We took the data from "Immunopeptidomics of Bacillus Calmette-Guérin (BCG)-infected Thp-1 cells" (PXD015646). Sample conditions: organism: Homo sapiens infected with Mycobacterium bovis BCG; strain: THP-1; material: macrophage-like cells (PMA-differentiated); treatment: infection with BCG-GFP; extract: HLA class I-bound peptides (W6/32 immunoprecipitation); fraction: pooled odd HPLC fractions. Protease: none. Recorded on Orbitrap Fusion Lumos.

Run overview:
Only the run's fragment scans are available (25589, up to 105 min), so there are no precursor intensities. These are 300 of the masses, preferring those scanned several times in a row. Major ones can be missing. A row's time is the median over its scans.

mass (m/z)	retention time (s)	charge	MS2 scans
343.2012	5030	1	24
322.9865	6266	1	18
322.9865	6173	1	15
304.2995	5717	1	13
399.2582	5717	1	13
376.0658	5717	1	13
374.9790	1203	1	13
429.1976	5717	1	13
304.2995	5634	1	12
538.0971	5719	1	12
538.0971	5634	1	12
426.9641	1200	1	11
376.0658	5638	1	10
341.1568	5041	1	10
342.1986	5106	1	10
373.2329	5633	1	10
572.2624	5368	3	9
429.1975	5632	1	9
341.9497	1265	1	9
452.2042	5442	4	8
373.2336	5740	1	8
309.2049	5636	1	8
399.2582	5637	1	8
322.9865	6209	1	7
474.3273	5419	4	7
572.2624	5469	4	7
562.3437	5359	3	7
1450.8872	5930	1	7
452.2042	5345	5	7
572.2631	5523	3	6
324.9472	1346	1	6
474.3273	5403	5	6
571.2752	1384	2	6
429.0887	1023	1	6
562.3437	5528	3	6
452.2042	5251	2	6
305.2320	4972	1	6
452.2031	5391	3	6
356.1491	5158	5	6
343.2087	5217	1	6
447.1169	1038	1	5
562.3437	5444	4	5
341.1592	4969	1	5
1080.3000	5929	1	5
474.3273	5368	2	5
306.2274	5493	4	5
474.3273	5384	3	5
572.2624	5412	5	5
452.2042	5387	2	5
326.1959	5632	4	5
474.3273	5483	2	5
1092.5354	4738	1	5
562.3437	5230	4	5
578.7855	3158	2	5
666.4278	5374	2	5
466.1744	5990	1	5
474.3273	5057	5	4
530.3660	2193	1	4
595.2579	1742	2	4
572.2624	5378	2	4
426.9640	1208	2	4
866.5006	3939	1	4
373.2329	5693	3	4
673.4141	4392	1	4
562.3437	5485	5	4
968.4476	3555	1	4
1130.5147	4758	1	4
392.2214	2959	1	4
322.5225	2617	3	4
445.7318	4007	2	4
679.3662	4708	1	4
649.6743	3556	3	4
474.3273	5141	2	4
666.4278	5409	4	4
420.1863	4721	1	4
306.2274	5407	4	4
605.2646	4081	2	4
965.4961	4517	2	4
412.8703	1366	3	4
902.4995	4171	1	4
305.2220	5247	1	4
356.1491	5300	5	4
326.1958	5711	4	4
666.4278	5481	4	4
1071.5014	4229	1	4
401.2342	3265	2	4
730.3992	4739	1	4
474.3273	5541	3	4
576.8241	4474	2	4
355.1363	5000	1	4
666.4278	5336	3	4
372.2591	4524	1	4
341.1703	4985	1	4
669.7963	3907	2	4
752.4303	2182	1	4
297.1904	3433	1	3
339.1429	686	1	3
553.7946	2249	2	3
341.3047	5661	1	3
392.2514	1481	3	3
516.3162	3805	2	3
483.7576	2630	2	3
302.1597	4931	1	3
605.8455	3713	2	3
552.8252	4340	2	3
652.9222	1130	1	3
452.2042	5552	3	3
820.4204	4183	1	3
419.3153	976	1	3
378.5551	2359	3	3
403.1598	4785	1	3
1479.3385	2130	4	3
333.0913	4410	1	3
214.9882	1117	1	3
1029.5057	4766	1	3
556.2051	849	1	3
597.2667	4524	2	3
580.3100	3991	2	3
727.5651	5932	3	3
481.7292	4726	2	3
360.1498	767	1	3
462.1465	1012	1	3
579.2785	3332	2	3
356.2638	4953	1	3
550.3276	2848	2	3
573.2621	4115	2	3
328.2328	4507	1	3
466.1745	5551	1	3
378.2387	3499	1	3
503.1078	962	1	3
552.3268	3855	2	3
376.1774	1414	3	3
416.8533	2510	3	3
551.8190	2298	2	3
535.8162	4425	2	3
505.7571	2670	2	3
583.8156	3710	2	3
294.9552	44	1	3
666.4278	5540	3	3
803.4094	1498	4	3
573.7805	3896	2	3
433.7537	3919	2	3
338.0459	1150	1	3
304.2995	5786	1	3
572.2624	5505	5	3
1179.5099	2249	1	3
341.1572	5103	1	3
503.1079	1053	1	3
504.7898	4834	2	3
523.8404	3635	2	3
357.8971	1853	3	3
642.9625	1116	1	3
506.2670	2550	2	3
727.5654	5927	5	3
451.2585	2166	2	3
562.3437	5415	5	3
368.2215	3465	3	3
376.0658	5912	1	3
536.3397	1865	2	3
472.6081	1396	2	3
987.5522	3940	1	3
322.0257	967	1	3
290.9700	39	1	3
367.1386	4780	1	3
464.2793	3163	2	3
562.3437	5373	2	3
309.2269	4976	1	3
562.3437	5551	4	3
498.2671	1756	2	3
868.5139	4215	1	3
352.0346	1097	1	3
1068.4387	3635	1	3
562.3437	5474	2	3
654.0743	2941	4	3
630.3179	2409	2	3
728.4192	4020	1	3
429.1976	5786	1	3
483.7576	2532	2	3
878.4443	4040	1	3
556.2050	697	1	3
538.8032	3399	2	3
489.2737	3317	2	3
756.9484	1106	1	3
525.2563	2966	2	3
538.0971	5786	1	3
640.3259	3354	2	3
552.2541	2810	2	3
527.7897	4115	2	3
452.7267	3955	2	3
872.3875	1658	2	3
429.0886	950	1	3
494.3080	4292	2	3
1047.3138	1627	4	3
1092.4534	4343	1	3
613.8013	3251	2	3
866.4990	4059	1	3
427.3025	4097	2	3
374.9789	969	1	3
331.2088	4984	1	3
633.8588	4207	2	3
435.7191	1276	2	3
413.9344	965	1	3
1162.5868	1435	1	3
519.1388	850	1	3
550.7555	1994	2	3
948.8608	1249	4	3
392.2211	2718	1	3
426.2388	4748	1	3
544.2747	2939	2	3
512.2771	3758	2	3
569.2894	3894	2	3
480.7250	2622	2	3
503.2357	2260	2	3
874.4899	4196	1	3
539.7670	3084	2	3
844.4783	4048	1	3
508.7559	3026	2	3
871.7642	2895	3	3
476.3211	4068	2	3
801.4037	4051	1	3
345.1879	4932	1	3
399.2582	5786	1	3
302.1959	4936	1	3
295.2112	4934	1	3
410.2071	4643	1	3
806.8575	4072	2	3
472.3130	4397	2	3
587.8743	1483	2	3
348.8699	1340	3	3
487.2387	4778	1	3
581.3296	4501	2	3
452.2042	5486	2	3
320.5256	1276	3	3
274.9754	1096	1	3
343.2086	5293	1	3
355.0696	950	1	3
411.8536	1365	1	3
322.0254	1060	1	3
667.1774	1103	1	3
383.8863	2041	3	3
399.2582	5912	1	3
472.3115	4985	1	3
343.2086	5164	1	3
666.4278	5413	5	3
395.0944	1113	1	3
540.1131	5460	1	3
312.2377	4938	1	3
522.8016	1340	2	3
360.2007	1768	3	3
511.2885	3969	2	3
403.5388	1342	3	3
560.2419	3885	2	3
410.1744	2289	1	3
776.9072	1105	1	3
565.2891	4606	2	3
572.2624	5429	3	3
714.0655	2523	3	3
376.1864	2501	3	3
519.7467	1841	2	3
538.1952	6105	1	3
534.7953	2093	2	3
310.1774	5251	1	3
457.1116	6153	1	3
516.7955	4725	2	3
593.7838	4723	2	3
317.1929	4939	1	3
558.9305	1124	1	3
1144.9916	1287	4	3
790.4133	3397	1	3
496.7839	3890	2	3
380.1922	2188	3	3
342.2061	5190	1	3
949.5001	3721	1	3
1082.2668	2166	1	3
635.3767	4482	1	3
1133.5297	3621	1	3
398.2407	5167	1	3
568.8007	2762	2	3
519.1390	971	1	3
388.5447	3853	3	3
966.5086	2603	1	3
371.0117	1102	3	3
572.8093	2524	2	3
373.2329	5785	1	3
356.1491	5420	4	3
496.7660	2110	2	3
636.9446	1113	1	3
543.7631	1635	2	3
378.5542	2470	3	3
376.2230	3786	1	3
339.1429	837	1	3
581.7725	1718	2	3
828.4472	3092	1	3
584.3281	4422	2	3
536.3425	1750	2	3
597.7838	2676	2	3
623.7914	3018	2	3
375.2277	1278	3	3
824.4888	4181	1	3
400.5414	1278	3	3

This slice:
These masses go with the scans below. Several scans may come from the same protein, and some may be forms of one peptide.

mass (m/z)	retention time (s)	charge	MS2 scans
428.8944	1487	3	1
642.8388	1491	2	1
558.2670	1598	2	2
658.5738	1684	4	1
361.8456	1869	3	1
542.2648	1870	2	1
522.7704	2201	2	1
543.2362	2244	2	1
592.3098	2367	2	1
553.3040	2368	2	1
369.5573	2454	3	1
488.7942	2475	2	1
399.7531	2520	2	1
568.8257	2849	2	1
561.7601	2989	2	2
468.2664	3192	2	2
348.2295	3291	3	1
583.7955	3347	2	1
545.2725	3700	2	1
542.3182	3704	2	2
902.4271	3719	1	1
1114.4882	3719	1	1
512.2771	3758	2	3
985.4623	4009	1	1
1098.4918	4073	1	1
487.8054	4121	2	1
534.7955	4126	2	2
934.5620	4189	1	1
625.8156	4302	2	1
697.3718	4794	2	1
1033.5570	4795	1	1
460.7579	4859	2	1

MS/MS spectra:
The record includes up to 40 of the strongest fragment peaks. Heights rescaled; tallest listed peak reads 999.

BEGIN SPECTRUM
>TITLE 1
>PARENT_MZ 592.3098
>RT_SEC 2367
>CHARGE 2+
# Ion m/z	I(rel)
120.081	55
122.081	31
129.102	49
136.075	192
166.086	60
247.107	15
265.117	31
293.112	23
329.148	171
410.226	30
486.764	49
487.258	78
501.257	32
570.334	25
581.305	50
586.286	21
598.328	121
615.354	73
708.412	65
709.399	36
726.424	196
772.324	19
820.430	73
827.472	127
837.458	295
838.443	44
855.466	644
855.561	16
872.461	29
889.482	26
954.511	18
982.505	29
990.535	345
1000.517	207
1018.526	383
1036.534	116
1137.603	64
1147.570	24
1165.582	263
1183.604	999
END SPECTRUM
Fragment ions:
  120.081 immonium F
  136.075 immonium Y
  166.086 y1
  265.117 int. EY-CO
  293.112 int. EY
  329.148 y2
  501.257 b8-NH3++
  570.334 a5
  581.305 b5-NH3
  586.286 y4
  598.328 b5
  708.412 b6-H2O
  709.399 b6-NH3
  726.424 b6
  827.472 a7
  837.458 b7-H2O
  838.443 b7-NH3
  855.466 b7
  990.535 a8
  1000.517 b8-H2O
  1018.526 b8
  1183.604 p
Candidate sequences:
1. QARLEKEYF: 0.99

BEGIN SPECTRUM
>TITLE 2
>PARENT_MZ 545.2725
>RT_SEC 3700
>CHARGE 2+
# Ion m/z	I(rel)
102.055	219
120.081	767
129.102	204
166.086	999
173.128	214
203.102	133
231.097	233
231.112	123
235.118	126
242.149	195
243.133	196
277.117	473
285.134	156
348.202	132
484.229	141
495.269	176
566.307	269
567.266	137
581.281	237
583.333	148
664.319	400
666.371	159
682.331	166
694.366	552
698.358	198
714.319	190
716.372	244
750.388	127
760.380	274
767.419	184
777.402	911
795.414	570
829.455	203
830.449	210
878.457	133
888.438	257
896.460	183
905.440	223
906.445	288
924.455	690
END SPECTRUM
Fragment ions:
  102.055 immonium E
  120.081 immonium F
  166.086 y1
  203.102 int. TE-CO
  231.097 int. TE
  235.118 int. PH
  277.117 y2-H2O
  285.134 int. HF
  348.202 b3
  484.229 int. HFAQ
  495.269 b4
  566.307 b5
  581.281 int. PHFAQ
  666.371 a6
  682.331 int. PHFAQT
  694.366 b6
  767.419 a7
  777.402 b7-H2O
  795.414 b7
  896.460 a8
  906.445 b8-H2O
  924.455 b8
Candidate sequences:
1. LPHFAQTEF: 0.99

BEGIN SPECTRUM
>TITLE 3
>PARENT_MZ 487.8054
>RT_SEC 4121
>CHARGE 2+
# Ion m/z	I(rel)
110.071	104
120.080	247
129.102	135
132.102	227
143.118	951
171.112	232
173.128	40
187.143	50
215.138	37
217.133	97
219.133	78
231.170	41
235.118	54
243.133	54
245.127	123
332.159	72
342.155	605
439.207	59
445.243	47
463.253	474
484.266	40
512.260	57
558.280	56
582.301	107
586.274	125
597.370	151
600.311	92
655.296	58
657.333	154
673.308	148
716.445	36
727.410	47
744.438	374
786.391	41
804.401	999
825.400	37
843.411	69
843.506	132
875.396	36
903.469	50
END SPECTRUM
Fragment ions:
  120.080 immonium F
  132.102 y1
  231.170 y2
  597.370 b6
  716.445 a7
  727.410 b7-NH3
  744.438 b7
  843.506 b8
Candidate sequences:
1. KAIQVGFVL: 0.90
Likely interfering peptide: AVFGHPFSL [z=2] - b2 171.112, y2 219.133, y4 463.253, b5 512.260, y5 600.311, y6 657.333, y7 804.401, b8 843.411, y8 903.469

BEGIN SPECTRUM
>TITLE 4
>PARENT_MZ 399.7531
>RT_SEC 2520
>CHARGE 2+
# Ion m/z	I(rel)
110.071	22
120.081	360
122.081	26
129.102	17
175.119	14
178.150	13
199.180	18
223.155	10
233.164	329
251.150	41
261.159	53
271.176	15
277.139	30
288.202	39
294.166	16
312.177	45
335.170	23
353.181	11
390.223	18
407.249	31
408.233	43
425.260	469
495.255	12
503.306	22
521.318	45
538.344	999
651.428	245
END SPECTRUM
Fragment ions: no ion series assigned
Candidate sequences: no confident match

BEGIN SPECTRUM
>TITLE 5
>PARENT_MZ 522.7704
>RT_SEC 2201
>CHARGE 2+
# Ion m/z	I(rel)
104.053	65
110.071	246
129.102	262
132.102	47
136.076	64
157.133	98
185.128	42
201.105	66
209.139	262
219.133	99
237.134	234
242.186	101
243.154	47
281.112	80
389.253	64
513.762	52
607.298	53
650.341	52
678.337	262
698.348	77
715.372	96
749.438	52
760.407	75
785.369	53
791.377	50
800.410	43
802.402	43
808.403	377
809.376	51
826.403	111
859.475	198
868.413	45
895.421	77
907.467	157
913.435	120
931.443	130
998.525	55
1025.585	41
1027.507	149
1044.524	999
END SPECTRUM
Fragment ions:
  104.053 immonium M
  110.071 immonium H
  132.102 y1
  209.139 a2
  219.133 y2
  237.134 b2
  513.762 p-H2O++
  698.348 b6
  791.377 y7-NH3
  808.403 y7
  809.376 b7-NH3
  826.403 b7
  895.421 b8-H2O
  907.467 y8
  913.435 b8
  1044.524 p
Candidate sequences:
1. HVMKAMQSL: 0.99

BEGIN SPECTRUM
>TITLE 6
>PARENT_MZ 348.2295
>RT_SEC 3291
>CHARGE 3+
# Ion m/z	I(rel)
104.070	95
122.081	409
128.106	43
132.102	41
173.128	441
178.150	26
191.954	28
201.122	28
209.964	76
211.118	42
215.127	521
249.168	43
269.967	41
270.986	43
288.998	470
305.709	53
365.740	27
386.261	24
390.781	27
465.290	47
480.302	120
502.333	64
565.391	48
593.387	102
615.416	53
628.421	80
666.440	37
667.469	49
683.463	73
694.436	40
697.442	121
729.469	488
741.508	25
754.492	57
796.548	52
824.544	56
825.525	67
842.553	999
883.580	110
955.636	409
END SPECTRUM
Fragment ions:
  132.102 y1
  173.128 a2
  201.122 b2
  386.261 y6++
  502.333 y4
  615.416 y5
  697.442 b6
  754.492 y6-NH3
  824.544 y7-H2O
  825.525 y7-NH3
  842.553 y7
  955.636 y8
Candidate sequences:
1. SLARIRLTL: 0.99

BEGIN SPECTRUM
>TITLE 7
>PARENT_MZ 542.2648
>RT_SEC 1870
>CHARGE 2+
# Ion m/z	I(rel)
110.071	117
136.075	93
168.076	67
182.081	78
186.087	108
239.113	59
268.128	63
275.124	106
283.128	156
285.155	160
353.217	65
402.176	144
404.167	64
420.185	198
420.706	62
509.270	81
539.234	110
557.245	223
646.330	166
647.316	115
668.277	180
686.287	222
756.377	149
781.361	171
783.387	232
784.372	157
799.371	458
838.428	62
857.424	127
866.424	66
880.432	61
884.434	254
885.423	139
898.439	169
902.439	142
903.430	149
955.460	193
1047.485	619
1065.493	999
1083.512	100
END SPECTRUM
Fragment ions:
  110.071 immonium H
  136.075 immonium Y
  168.076 b2-H2O
  182.081 y1
  186.087 b2
  239.113 int. HT
  268.128 b3-NH3
  275.124 int. HH
  283.128 y2
  285.155 b3
  402.176 y3-H2O
  404.167 int. EHH
  420.185 y3
  509.270 b5-H2O
  539.234 y4-H2O
  557.245 y4
  646.330 b6-H2O
  647.316 b6-NH3
  668.277 y5-H2O
  686.287 y5
  781.361 y6-H2O
  783.387 b7-H2O
  784.372 b7-NH3
  799.371 y6
  880.432 y7-H2O
  884.434 b8-H2O
  885.423 b8-NH3
  898.439 y7
  902.439 b8
  955.460 y8
  1083.512 p
Candidate sequences:
1. QGVLEHHTY: 0.99

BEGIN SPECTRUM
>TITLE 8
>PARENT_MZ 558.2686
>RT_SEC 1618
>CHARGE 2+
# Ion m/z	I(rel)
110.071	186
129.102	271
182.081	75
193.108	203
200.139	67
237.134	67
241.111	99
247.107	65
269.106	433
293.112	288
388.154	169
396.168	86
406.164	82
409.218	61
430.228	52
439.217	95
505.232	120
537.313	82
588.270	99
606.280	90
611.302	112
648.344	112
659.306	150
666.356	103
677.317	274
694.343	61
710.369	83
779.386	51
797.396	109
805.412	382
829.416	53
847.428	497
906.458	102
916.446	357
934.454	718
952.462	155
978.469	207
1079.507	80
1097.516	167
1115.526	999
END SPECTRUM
Fragment ions:
  110.071 immonium H
  182.081 y1
  200.139 int. AK
  237.134 int. HV
  241.111 a2
  269.106 b2
  293.112 y2-H2O
  388.154 b3-H2O
  406.164 b3
  409.218 int. HVTA
  430.228 int. TAKE
  439.217 y3
  505.232 b4
  588.270 b5-H2O
  606.280 b5
  611.302 y5
  659.306 b6-H2O
  677.317 b6
  710.369 y6
  805.412 b7
  829.416 y7-H2O
  847.428 y7
  906.458 a8
  916.446 b8-H2O
  934.454 b8
  978.469 y8
  1115.526 p
Candidate sequences:
1. HMHVTAKEY: 0.99

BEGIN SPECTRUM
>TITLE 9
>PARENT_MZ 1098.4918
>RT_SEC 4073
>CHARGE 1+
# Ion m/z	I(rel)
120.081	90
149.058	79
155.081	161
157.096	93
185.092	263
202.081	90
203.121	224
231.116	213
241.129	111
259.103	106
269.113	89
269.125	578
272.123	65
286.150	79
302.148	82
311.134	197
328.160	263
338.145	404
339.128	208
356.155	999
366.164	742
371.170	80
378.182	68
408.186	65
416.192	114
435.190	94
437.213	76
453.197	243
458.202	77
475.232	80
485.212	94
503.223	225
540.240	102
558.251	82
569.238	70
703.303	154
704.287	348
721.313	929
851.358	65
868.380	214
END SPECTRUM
Fragment ions:
  120.081 immonium F
  155.081 int. PG
  157.096 int. SP-CO
  185.092 int. SP
  202.081 int. NS
  203.121 a2
  231.116 b2
  259.103 int. GNS
  269.113 y2
  269.125 int. PGN
  272.123 int. SPS
  302.148 int. FPG
  356.155 int. PGNS
  366.164 y3
  378.182 b3
  416.192 int. FPGN
  453.197 y4
  475.232 b4
  540.240 int. PGNSPS
  703.303 y7-H2O
  704.287 y7-NH3
  721.313 y7
  851.358 y8-NH3
  868.380 y8
Candidate sequences:
1. VMFPGNSPSY: 0.99

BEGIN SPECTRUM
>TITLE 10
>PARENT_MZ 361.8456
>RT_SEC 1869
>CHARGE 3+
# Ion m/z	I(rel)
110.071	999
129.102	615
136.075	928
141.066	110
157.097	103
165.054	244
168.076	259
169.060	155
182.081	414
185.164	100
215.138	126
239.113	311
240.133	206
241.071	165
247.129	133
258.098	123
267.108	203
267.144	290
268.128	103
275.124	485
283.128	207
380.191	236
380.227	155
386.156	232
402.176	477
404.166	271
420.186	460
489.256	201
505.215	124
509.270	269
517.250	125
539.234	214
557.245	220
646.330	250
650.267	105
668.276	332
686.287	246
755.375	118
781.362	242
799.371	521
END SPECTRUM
The same neutral mass as scan 7, in a different charge state and at about the same time. Recurring here: that scan's y1, y2, y3, y4, y5 and y6.
Fragment ions:
  110.071 immonium H
  129.102 int. GV-CO
  136.075 immonium Y
  157.097 int. GV
  168.076 b2-H2O
  169.060 b2-NH3
  182.081 y1
  239.113 int. HT
  247.129 int. HH-CO
  267.108 int. EH
  267.144 b3-H2O
  268.128 b3-NH3
  275.124 int. HH
  283.128 y2
  380.191 int. LEH
  380.227 b4-H2O
  386.156 int. EHH-H2O
  402.176 y3-H2O
  404.166 int. EHH
  420.186 y3
  505.215 int. EHHT
  509.270 b5-H2O
  517.250 int. LEHH
  539.234 y4-H2O
  557.245 y4
  646.330 b6-H2O
  668.276 y5-H2O
  686.287 y5
  781.362 y6-H2O
  799.371 y6
Candidate sequences:
1. QGVLEHHTY: 0.99

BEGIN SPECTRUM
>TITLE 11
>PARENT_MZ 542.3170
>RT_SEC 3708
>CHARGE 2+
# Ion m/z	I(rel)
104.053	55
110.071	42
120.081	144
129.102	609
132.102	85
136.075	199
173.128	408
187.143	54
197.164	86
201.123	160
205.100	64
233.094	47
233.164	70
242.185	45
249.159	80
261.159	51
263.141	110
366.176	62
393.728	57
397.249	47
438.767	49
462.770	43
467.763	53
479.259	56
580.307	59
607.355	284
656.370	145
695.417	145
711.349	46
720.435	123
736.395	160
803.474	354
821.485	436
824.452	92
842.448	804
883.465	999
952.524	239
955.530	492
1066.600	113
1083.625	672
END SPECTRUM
Fragment ions:
  104.053 immonium M
  110.071 immonium H
  132.102 y1
  205.100 int. TM-CO
  233.094 int. TM
  242.185 b2
  263.141 y2
  366.176 int. LDH
  467.763 b8-H2O++
  479.259 int. ILDH
  607.355 b5
  711.349 y6-H2O
  720.435 b6
  803.474 b7-H2O
  821.485 b7
  842.448 y7
  952.524 b8
  955.530 y8
  1083.625 p
Candidate sequences:
1. KILDHLTMI: 0.99

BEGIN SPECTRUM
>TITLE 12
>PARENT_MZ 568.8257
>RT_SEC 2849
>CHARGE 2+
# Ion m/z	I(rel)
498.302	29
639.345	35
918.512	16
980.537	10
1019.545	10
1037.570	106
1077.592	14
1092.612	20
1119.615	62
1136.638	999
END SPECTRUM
Fragment ions:
  498.302 b4
  639.345 y5
  918.512 b7
  980.537 y8
  1136.638 p
Candidate sequences:
1. RLLDYTRTV: 0.90

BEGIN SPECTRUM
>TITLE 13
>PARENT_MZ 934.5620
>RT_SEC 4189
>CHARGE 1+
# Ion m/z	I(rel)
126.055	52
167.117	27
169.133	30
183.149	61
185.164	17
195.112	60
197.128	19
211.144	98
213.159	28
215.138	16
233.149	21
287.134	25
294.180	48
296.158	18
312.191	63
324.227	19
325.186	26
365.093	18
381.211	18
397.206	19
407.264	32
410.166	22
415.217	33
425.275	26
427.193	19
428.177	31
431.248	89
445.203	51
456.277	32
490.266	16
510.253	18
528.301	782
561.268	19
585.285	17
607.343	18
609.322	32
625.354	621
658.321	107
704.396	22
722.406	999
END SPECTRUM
Fragment ions:
  167.117 int. PP-CO
  183.149 int. LP-CO
  185.164 a2
  195.112 int. PP
  211.144 int. LP
  213.159 b2
  215.138 y2-H2O
  233.149 y2
  296.158 int. PPT
  397.206 int. PPTT
  407.264 b4
  431.248 y4
  490.266 int. PPPPT
  528.301 y5
  607.343 y6-H2O
  625.354 y6
  704.396 y7-H2O
  722.406 y7
Candidate sequences:
1. VLPPPPTTL: 0.99

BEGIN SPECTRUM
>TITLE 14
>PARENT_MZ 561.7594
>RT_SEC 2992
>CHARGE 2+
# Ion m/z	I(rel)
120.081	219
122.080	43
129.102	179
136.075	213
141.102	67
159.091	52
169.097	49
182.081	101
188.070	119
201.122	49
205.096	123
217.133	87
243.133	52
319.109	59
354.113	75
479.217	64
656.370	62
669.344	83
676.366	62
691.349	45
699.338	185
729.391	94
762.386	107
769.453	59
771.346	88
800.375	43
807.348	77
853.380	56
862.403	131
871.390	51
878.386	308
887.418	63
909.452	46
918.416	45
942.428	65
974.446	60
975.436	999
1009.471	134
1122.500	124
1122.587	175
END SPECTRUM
Fragment ions:
  120.081 immonium F
  141.102 int. PA-CO
  159.091 immonium W
  169.097 int. PA
  205.096 y1
  217.133 a2
  479.217 y8-H2O++
  807.348 y6
  878.386 y7
  918.416 b8
  975.436 y8
  1122.500 p
Candidate sequences:
1. FPAEKESEW: 0.90

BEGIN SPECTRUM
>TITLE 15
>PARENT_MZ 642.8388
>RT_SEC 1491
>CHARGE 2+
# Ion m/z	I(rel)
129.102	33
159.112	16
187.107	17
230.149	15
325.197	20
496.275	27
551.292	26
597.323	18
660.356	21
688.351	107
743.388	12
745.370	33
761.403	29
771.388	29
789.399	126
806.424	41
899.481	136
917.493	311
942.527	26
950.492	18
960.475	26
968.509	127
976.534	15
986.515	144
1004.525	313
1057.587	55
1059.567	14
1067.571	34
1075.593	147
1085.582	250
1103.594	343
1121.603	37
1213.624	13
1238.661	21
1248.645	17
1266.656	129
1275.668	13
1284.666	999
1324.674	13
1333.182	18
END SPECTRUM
Fragment ions:
  159.112 int. SV-CO
  187.107 int. SV
  230.149 int. TK
  325.197 b3
  496.275 y4
  551.292 b5
  597.323 y5
  660.356 a6
  688.351 b6
  761.403 a7
  771.388 b7-H2O
  789.399 b7
  899.481 b8-H2O
  917.493 b8
  960.475 y8
  976.534 a9
  986.515 b9-H2O
  1004.525 b9
  1075.593 a10
  1085.582 b10-H2O
  1103.594 b10
  1213.624 y10
  1284.666 p
Candidate sequences:
1. APRPEHTKSVY: 0.99

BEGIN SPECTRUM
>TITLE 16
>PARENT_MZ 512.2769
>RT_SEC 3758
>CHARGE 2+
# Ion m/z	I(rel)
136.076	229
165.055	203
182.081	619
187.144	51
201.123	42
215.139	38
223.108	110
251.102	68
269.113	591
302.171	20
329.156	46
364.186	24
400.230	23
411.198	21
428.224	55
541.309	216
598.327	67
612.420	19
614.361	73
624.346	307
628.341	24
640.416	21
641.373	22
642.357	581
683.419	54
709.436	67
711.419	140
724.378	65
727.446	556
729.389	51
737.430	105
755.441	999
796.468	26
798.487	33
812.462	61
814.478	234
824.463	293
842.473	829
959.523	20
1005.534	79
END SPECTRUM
Fragment ions:
  136.076 immonium Y
  182.081 y1
  187.144 int. IT-CO
  201.123 int. LS
  215.139 int. IT
  251.102 y2-H2O
  269.113 y2
  302.171 int. TLS
  329.156 b3
  364.186 y3-H2O
  400.230 a4
  411.198 b4-NH3
  428.224 b4
  541.309 b5
  614.361 a6
  624.346 b6-H2O
  642.357 b6
  727.446 a7
  737.430 b7-H2O
  755.441 b7
  814.478 a8
  824.463 b8-H2O
  842.473 b8
Candidate sequences:
1. DGRVITLSY: 0.99

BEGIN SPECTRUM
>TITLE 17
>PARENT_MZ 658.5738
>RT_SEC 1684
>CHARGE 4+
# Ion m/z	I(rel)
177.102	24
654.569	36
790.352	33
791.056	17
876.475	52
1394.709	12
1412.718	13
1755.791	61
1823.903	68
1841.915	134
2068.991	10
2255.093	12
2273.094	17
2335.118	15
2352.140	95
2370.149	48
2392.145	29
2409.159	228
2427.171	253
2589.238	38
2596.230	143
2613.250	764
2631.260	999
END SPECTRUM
Fragment ions:
  177.102 a2
  790.352 b8
  876.475 y6
  1394.709 y10-H2O
  1412.718 y10
  1755.791 b16
  1823.903 y14-H2O
  1841.915 y14
  2255.093 y18-H2O
  2273.094 y18
  2335.118 b20-H2O
  2352.140 y19-H2O
  2370.149 y19
  2409.159 y20-H2O
  2427.171 y20
  2631.260 p
Candidate sequences:
1. GFGPGKMDSRGEHRQDRRERPY: 0.90

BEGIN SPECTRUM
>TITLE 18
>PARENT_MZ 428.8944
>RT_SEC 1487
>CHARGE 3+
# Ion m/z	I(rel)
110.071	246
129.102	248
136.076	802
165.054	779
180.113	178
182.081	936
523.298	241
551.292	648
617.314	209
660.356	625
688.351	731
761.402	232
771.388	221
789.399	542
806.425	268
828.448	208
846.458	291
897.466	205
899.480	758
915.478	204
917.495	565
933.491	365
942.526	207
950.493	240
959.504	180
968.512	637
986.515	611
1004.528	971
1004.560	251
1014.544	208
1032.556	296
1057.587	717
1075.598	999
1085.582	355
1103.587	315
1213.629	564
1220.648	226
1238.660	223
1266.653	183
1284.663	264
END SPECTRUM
The same neutral mass as scan 15, in a different charge state and at about the same time. The peaks in common include that scan's b5, b6, b7, b8, b9, b10 and y10.
Fragment ions:
  110.071 immonium H
  136.076 immonium Y
  182.081 y1
  523.298 a5
  551.292 b5
  617.314 int. PRPEH
  660.356 a6
  688.351 b6
  761.402 a7
  771.388 b7-H2O
  789.399 b7
  899.480 b8-H2O
  917.495 b8
  986.515 b9-H2O
  1004.528 b9
  1075.598 a10
  1085.582 b10-H2O
  1103.587 b10
  1213.629 y10
  1284.663 p
Candidate sequences:
1. APRPEHTKSVY: 0.99

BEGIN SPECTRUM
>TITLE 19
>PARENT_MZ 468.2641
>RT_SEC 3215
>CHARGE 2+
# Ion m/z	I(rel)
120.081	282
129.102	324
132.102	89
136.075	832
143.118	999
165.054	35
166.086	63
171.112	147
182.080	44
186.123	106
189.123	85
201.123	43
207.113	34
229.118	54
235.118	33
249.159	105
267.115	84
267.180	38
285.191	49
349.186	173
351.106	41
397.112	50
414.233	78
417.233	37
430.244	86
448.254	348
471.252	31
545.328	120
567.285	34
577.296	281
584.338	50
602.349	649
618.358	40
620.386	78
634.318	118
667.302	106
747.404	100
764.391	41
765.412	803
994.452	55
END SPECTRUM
Fragment ions:
  132.102 y1
  136.075 immonium Y
  143.118 a2
  171.112 b2
  186.123 int. GK
  189.123 y2
  201.123 int. VE-CO
  229.118 int. VE
  285.191 int. GKV
  349.186 int. YGK
  414.233 int. GKVE
  417.233 y4
  448.254 int. YGKV
  545.328 y5
  584.338 y6-H2O
  602.349 y6
  618.358 b6
  747.404 b7
  765.412 y7
Candidate sequences:
1. GLYGKVEGL: 0.99

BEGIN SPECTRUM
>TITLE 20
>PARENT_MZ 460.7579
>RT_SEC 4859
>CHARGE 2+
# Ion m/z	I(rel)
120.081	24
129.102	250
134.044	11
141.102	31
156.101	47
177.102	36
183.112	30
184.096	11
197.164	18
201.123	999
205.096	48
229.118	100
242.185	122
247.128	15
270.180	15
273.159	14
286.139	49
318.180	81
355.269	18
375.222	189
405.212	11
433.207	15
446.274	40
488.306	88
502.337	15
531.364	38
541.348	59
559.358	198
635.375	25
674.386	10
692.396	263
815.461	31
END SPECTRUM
Fragment ions:
  120.081 immonium F
  134.044 y1
  177.102 int. GF-CO
  201.123 a2
  205.096 int. GF
  229.118 b2
  242.185 int. IK
  247.128 y2
  286.139 b3
  318.180 int. IGF
  355.269 int. IKL
  375.222 y3
  405.212 a4
  433.207 b4
  446.274 int. GFIK
  488.306 y4
  502.337 int. FIKL
  635.375 y5
  674.386 b6
  692.396 y6
Candidate sequences:
1. DIGFIKLD: 0.99

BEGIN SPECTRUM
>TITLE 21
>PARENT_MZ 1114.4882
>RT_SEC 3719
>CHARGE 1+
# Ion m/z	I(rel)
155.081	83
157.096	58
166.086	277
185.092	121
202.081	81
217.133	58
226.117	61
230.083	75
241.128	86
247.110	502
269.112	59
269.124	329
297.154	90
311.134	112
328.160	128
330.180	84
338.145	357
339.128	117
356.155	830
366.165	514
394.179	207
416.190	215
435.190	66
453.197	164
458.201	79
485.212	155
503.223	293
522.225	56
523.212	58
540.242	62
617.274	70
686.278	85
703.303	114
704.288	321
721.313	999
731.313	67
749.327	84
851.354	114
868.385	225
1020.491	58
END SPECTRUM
Against scan 9, this peptide measures about 16.00 Da heavier. Shared peaks include scan 9's y2, y3, y4, y7 and y8. Shifted by that mass: scan 9's b2 to 247.110, b3 to 394.179.
Fragment ions:
  155.081 int. PG
  157.096 int. SP-CO
  185.092 int. SP
  202.081 int. NS
  247.110 b2
  269.112 y2
  269.124 int. PGN
  330.180 b3-CH4SO
  356.155 int. PGNS
  366.165 y3
  394.179 b3
  416.190 int. FPGN
  453.197 y4
  540.242 int. PGNSPS
  703.303 y7-H2O
  704.288 y7-NH3
  721.313 y7
  731.313 b7-H2O
  749.327 b7
  851.354 y8-NH3
  868.385 y8
Candidate sequences:
1. VM(+15.99)FPGNSPSY: 0.99

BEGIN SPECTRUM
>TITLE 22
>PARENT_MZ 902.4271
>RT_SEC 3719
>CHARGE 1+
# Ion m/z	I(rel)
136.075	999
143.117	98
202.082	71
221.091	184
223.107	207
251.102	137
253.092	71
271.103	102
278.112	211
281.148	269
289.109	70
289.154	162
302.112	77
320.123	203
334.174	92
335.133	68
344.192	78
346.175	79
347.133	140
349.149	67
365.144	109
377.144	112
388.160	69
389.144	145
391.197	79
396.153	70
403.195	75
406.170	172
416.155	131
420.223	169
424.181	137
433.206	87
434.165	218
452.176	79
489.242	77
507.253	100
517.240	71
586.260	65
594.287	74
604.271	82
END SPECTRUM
Fragment ions:
  136.075 immonium Y
  143.117 a2
  202.082 int. GGS
  278.112 int. YGG
  281.148 y2
  334.174 b3
  365.144 int. YGGS
  391.197 b4
  517.240 b6-H2O
  604.271 b7-H2O
Candidate sequences:
1. GLYGGSSYV: 0.90

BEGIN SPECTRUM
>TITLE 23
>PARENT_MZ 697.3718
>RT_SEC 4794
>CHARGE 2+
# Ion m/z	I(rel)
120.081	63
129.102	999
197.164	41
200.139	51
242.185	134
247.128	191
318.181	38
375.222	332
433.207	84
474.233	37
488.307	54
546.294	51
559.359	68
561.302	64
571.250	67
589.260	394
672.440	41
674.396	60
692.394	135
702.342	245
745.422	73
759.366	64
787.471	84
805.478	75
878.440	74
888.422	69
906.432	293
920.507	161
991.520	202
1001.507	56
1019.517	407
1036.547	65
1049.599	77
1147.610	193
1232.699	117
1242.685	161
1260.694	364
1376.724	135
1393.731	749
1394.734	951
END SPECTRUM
Relative to scan 20, this peptide measures about 473.23 Da heavier. The peaks in common include that scan's y2, y3, y4 and y6. Moved by the same mass: scan 20's b2 to 702.342 (b6 here), b3 to 759.366 (b7 here), b4 to 906.432 (b8 here), b6 to 1147.610 (b10 here).
Fragment ions:
  120.081 immonium F
  200.139 int. AK
  242.185 int. IK
  247.128 y2
  318.181 int. IGF
  375.222 y3
  433.207 int. DIGF
  474.233 b4
  488.307 y4
  571.250 b5-H2O
  589.260 b5
  692.394 y6
  702.342 b6
  759.366 b7
  787.471 y7-H2O
  805.478 y7
  878.440 a8
  888.422 b8-H2O
  906.432 b8
  920.507 y8
  991.520 a9
  1001.507 b9-H2O
  1019.517 b9
  1147.610 b10
  1232.699 a11
  1242.685 b11-H2O
  1260.694 b11
  1393.731 p
  1394.734 p 13C
Candidate sequences:
1. (-17.03)-QYAKDIGFIKLD: 0.99

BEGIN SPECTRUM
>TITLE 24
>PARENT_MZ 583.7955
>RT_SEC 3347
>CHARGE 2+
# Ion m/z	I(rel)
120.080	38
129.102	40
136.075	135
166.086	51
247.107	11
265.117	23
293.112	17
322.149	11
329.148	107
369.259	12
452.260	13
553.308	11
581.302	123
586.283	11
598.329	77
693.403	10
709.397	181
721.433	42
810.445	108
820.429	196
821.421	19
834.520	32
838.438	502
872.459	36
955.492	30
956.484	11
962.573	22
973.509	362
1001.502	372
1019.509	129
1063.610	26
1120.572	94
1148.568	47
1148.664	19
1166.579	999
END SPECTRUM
Against scan 1, the neutral mass is about 17.03 Da lighter. Shared peaks include that scan's y1, y2 and y4. Moved by the same mass: that scan's b5 to 581.302, b6 to 709.397, b7 to 838.438, b8 to 1001.502.
Fragment ions:
  120.080 immonium F
  136.075 immonium Y
  166.086 y1
  265.117 int. EY-CO
  293.112 int. EY
  322.149 b3-NH3
  329.148 y2
  452.260 b4
  553.308 a5
  581.302 b5
  586.283 y4
  709.397 b6
  810.445 a7
  820.429 b7-H2O
  838.438 b7
  973.509 a8
  1001.502 b8
  1166.579 p
Candidate sequences:
1. (-17.03)-QARLEKEYF: 0.99

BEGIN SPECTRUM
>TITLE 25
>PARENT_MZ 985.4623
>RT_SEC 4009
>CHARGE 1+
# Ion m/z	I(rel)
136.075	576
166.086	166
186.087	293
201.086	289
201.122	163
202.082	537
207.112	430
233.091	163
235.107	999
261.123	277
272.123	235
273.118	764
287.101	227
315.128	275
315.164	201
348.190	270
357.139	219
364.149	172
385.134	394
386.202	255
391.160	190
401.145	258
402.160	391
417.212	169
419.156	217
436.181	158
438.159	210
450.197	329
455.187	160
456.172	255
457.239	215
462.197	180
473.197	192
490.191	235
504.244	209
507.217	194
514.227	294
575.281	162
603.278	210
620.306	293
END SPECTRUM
Fragment ions:
  136.075 immonium Y
  166.086 y1
  207.112 a2
  235.107 b2
  272.123 int. AEA
  273.118 int. SNA
  315.128 int. NAE
  315.164 int. ISN
  348.190 b3
  386.202 int. AISN
  402.160 int. SNAE
  417.212 b4-H2O
  603.278 b6-NH3
  620.306 b6
Candidate sequences:
1. YAISNAEAF: 0.99

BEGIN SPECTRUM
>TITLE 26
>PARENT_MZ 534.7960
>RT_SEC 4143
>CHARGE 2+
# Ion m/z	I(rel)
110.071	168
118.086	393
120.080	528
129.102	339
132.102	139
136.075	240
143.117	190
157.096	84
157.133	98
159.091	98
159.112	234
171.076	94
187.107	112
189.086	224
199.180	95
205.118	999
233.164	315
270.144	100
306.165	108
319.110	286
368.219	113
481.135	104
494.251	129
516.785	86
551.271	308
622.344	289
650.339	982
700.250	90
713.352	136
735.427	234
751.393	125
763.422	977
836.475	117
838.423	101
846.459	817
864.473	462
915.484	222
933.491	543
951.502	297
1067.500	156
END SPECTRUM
Fragment ions:
  110.071 immonium H
  118.086 y1
  129.102 int. GV-CO
  143.117 a2
  157.096 int. GV
  159.091 immonium W
  171.076 int. TS-H2O
  187.107 y2-H2O
  189.086 int. TS
  205.118 y2
  306.165 y3
  494.251 b4
  551.271 b5
  622.344 a6
  650.339 b6
  735.427 a7
  763.422 b7
  836.475 a8
  846.459 b8-H2O
  864.473 b8
  933.491 b9-H2O
  951.502 b9
Candidate sequences:
1. GLWHGVLTSV: 0.99

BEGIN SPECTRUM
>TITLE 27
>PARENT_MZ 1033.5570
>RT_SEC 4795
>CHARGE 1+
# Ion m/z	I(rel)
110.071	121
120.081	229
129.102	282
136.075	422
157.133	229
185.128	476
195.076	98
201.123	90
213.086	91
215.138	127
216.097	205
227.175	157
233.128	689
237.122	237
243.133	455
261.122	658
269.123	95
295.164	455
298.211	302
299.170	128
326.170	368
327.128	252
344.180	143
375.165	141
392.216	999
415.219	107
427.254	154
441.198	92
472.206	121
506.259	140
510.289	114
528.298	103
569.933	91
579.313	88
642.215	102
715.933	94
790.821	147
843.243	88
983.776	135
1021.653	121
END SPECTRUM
Fragment ions:
  136.075 immonium Y
  157.133 a2
  185.128 b2
  295.164 y2
  298.211 b3
  326.170 int. LET-H2O
  344.180 int. LET
  375.165 int. NPY
  392.216 y3
  427.254 b4
  506.259 y4
  510.289 b5-H2O
  528.298 b5
Candidate sequences:
1. ALLETNPYL: 0.99

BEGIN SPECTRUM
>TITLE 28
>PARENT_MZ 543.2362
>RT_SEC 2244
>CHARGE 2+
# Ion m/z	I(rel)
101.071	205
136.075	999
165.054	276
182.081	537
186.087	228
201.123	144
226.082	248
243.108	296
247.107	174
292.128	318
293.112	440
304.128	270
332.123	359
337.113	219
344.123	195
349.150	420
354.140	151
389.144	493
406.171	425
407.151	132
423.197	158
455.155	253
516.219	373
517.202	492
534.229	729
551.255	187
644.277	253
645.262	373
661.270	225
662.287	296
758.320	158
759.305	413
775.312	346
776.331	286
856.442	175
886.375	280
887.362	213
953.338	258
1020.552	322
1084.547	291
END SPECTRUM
Fragment ions:
  101.071 a1
  136.075 immonium Y
  182.081 y1
  186.087 b2
  243.108 int. QN
  292.128 y2-H2O
  293.112 y2-NH3
  332.123 b3-NH3
  349.150 b3
  389.144 b4-NH3
  406.171 b4
  407.151 y3-NH3
  516.219 b5-H2O
  517.202 b5-NH3
  534.229 b5
  644.277 b6-H2O
  645.262 b6-NH3
  662.287 b6
  758.320 b7-H2O
  759.305 b7-NH3
  776.331 b7
  886.375 b8-H2O
  887.362 b8-NH3
Candidate sequences:
1. QGYGQQNQY: 0.99

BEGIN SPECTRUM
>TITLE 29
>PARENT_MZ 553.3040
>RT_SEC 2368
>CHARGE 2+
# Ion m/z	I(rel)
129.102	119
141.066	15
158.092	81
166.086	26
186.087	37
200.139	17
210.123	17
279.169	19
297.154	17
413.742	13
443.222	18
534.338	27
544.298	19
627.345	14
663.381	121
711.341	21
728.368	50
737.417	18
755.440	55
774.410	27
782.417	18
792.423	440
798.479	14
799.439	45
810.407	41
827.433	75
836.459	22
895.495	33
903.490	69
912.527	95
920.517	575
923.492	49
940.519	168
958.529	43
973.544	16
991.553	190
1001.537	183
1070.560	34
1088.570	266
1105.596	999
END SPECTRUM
Fragment ions:
  158.092 a2
  166.086 y1
  186.087 b2
  200.139 int. AK
  279.169 y2
  297.154 b3-NH3
  443.222 b4
  534.338 y4
  544.298 p-H2O++
  663.381 y5
  711.341 b6-NH3
  728.368 b6
  774.410 y6-H2O
  792.423 y6
  799.439 a7
  810.407 b7-NH3
  827.433 b7
  903.490 y7-NH3
  912.527 a8
  920.517 y7
  923.492 b8-NH3
  940.519 b8
  973.544 y8-H2O
  991.553 y8
  1105.596 p
Candidate sequences:
1. NAKEERVLF: 0.99

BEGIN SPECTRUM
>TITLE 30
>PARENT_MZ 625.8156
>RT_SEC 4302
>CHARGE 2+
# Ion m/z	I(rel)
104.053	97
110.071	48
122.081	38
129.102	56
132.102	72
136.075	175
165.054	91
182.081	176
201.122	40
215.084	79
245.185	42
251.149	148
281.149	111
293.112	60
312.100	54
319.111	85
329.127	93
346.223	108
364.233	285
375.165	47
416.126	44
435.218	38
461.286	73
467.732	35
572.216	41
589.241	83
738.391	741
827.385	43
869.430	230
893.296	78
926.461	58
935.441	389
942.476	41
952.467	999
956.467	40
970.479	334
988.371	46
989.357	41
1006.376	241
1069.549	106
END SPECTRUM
Fragment ions:
  104.053 immonium M
  110.071 immonium H
  136.075 immonium Y
  182.081 y1
  201.122 int. TV
  251.149 b2
  281.149 y2
  346.223 b3-H2O
  364.233 b3
  375.165 int. PYN
  435.218 b7++
  461.286 b4
  738.391 b6
  869.430 b7
  952.467 b8-H2O
  970.479 b8
  1069.549 b9
Candidate sequences:
1. HLLPYNMTVY: 0.99

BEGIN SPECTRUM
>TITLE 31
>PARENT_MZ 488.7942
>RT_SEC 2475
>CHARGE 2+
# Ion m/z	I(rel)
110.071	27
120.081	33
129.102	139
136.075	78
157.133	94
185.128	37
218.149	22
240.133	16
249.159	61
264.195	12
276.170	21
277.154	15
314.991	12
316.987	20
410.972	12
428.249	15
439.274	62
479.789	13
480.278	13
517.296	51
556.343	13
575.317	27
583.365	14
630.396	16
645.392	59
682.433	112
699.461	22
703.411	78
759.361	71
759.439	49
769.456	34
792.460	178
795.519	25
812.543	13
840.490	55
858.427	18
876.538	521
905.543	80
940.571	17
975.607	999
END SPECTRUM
Fragment ions:
  120.081 immonium F
  157.133 a2
  185.128 b2
  218.149 y2
  428.249 int. KGLE
  479.789 p-H2O++
  480.278 p-NH3++
  517.296 y5
  630.396 b6
  645.392 y6
  759.439 b7
  792.460 y7
  905.543 y8
Candidate sequences:
1. ALFKGLEKA: 0.98

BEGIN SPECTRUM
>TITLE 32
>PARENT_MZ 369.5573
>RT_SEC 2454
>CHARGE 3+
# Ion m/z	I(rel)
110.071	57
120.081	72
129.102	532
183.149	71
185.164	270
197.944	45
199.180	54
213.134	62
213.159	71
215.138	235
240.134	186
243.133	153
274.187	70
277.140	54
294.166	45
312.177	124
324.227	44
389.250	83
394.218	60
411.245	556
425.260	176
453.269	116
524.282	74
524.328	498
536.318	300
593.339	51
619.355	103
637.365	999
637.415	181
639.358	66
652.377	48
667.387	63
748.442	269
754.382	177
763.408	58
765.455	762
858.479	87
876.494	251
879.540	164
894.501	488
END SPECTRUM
Fragment ions:
  120.081 immonium F
  185.164 a2
  213.159 b2
  215.138 y2-H2O
  243.133 int. IE
  389.250 y3
  453.269 b4-NH3
  536.318 y4
  619.355 y5-H2O
  637.365 y5
  765.455 y6
  876.494 y7-H2O
  894.501 y7
Candidate sequences:
1. VIEKTFRTL: 0.99
Likely interfering peptide: KVLEILHRV [z=3] - y2 274.187, y3 411.245, y4 524.328, y5 637.415, y7 879.540

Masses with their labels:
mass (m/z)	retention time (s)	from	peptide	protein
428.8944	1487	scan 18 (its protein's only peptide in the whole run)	APRPEHTKSVY	PAK1 (rests on one peptide)
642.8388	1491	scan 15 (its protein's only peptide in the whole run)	APRPEHTKSVY	PAK1 (rests on one peptide)
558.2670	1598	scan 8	HMHVTAKEY	EIF2B5
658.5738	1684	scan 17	GFGPGKMDSRGEHRQDRRERPY	FUS
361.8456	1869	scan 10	QGVLEHHTY	GPAA1
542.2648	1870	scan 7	QGVLEHHTY	GPAA1
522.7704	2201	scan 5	HVMKAMQSL	RPS10 (or a close relative)
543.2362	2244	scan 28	QGYGQQNQY	FUS
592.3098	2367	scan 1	QARLEKEYF	NPC1
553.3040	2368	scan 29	NAKEERVLF	RPTOR
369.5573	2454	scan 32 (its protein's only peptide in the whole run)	VIEKTFRTL	HARBI1 (rests on one peptide)
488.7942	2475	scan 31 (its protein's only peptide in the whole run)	ALFKGLEKA	CATSPER1 (rests on one peptide)
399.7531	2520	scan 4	unknown	-
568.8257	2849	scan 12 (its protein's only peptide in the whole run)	RLLDYTRTV	INPP5E (rests on one peptide)
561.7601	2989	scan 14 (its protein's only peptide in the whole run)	FPAEKESEW	CPPED1 (rests on one peptide)
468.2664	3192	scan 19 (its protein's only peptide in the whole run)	GLYGKVEGL	GPKOW (rests on one peptide)
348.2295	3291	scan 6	SLARIRLTL	NUP160
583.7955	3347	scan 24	(-17.03)-QARLEKEYF	NPC1
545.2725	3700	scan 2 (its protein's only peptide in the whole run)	LPHFAQTEF	SNX32 (rests on one peptide)
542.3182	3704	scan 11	KILDHLTMI	CKAP5
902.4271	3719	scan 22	GLYGGSSYV	SEC24D
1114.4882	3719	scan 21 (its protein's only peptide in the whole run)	VM(+15.99)FPGNSPSY	PPP4R2 (rests on one peptide)
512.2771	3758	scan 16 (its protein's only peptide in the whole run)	DGRVITLSY	MED17 (rests on one peptide)
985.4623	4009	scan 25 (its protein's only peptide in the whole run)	YAISNAEAF	EXOC1 (rests on one peptide)
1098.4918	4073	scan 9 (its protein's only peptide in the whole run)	VMFPGNSPSY	PPP4R2 (rests on one peptide)
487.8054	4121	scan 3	KAIQVGFVL	APPBP2
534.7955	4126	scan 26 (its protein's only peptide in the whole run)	GLWHGVLTSV	DIP2A (rests on one peptide)
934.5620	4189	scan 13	VLPPPPTTL	SEC24D
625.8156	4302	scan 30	HLLPYNMTVY	TRIP12
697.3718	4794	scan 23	(-17.03)-QYAKDIGFIKLD	RPS29
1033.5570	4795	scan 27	ALLETNPYL	CLPTM1
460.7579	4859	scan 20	DIGFIKLD	RPS29

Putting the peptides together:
- Scans 13 and 22: 2 peptides of Protein transport protein Sec24D (SEC24D, O94855, Homo sapiens). These scans cover residues 170-178 and 1009-1017 of its 1032 residues.
- Scans 17 and 28: 2 peptides of RNA-binding protein FUS (FUS, P35637, Homo sapiens). These scans cover residues 153-161 and 505-526 of its 526 residues.
- Scans 20 and 23: 2 peptides of Small ribosomal subunit protein uS14 (RPS29, P62273, Homo sapiens). These scans cover residues 45-56 of its 56 residues.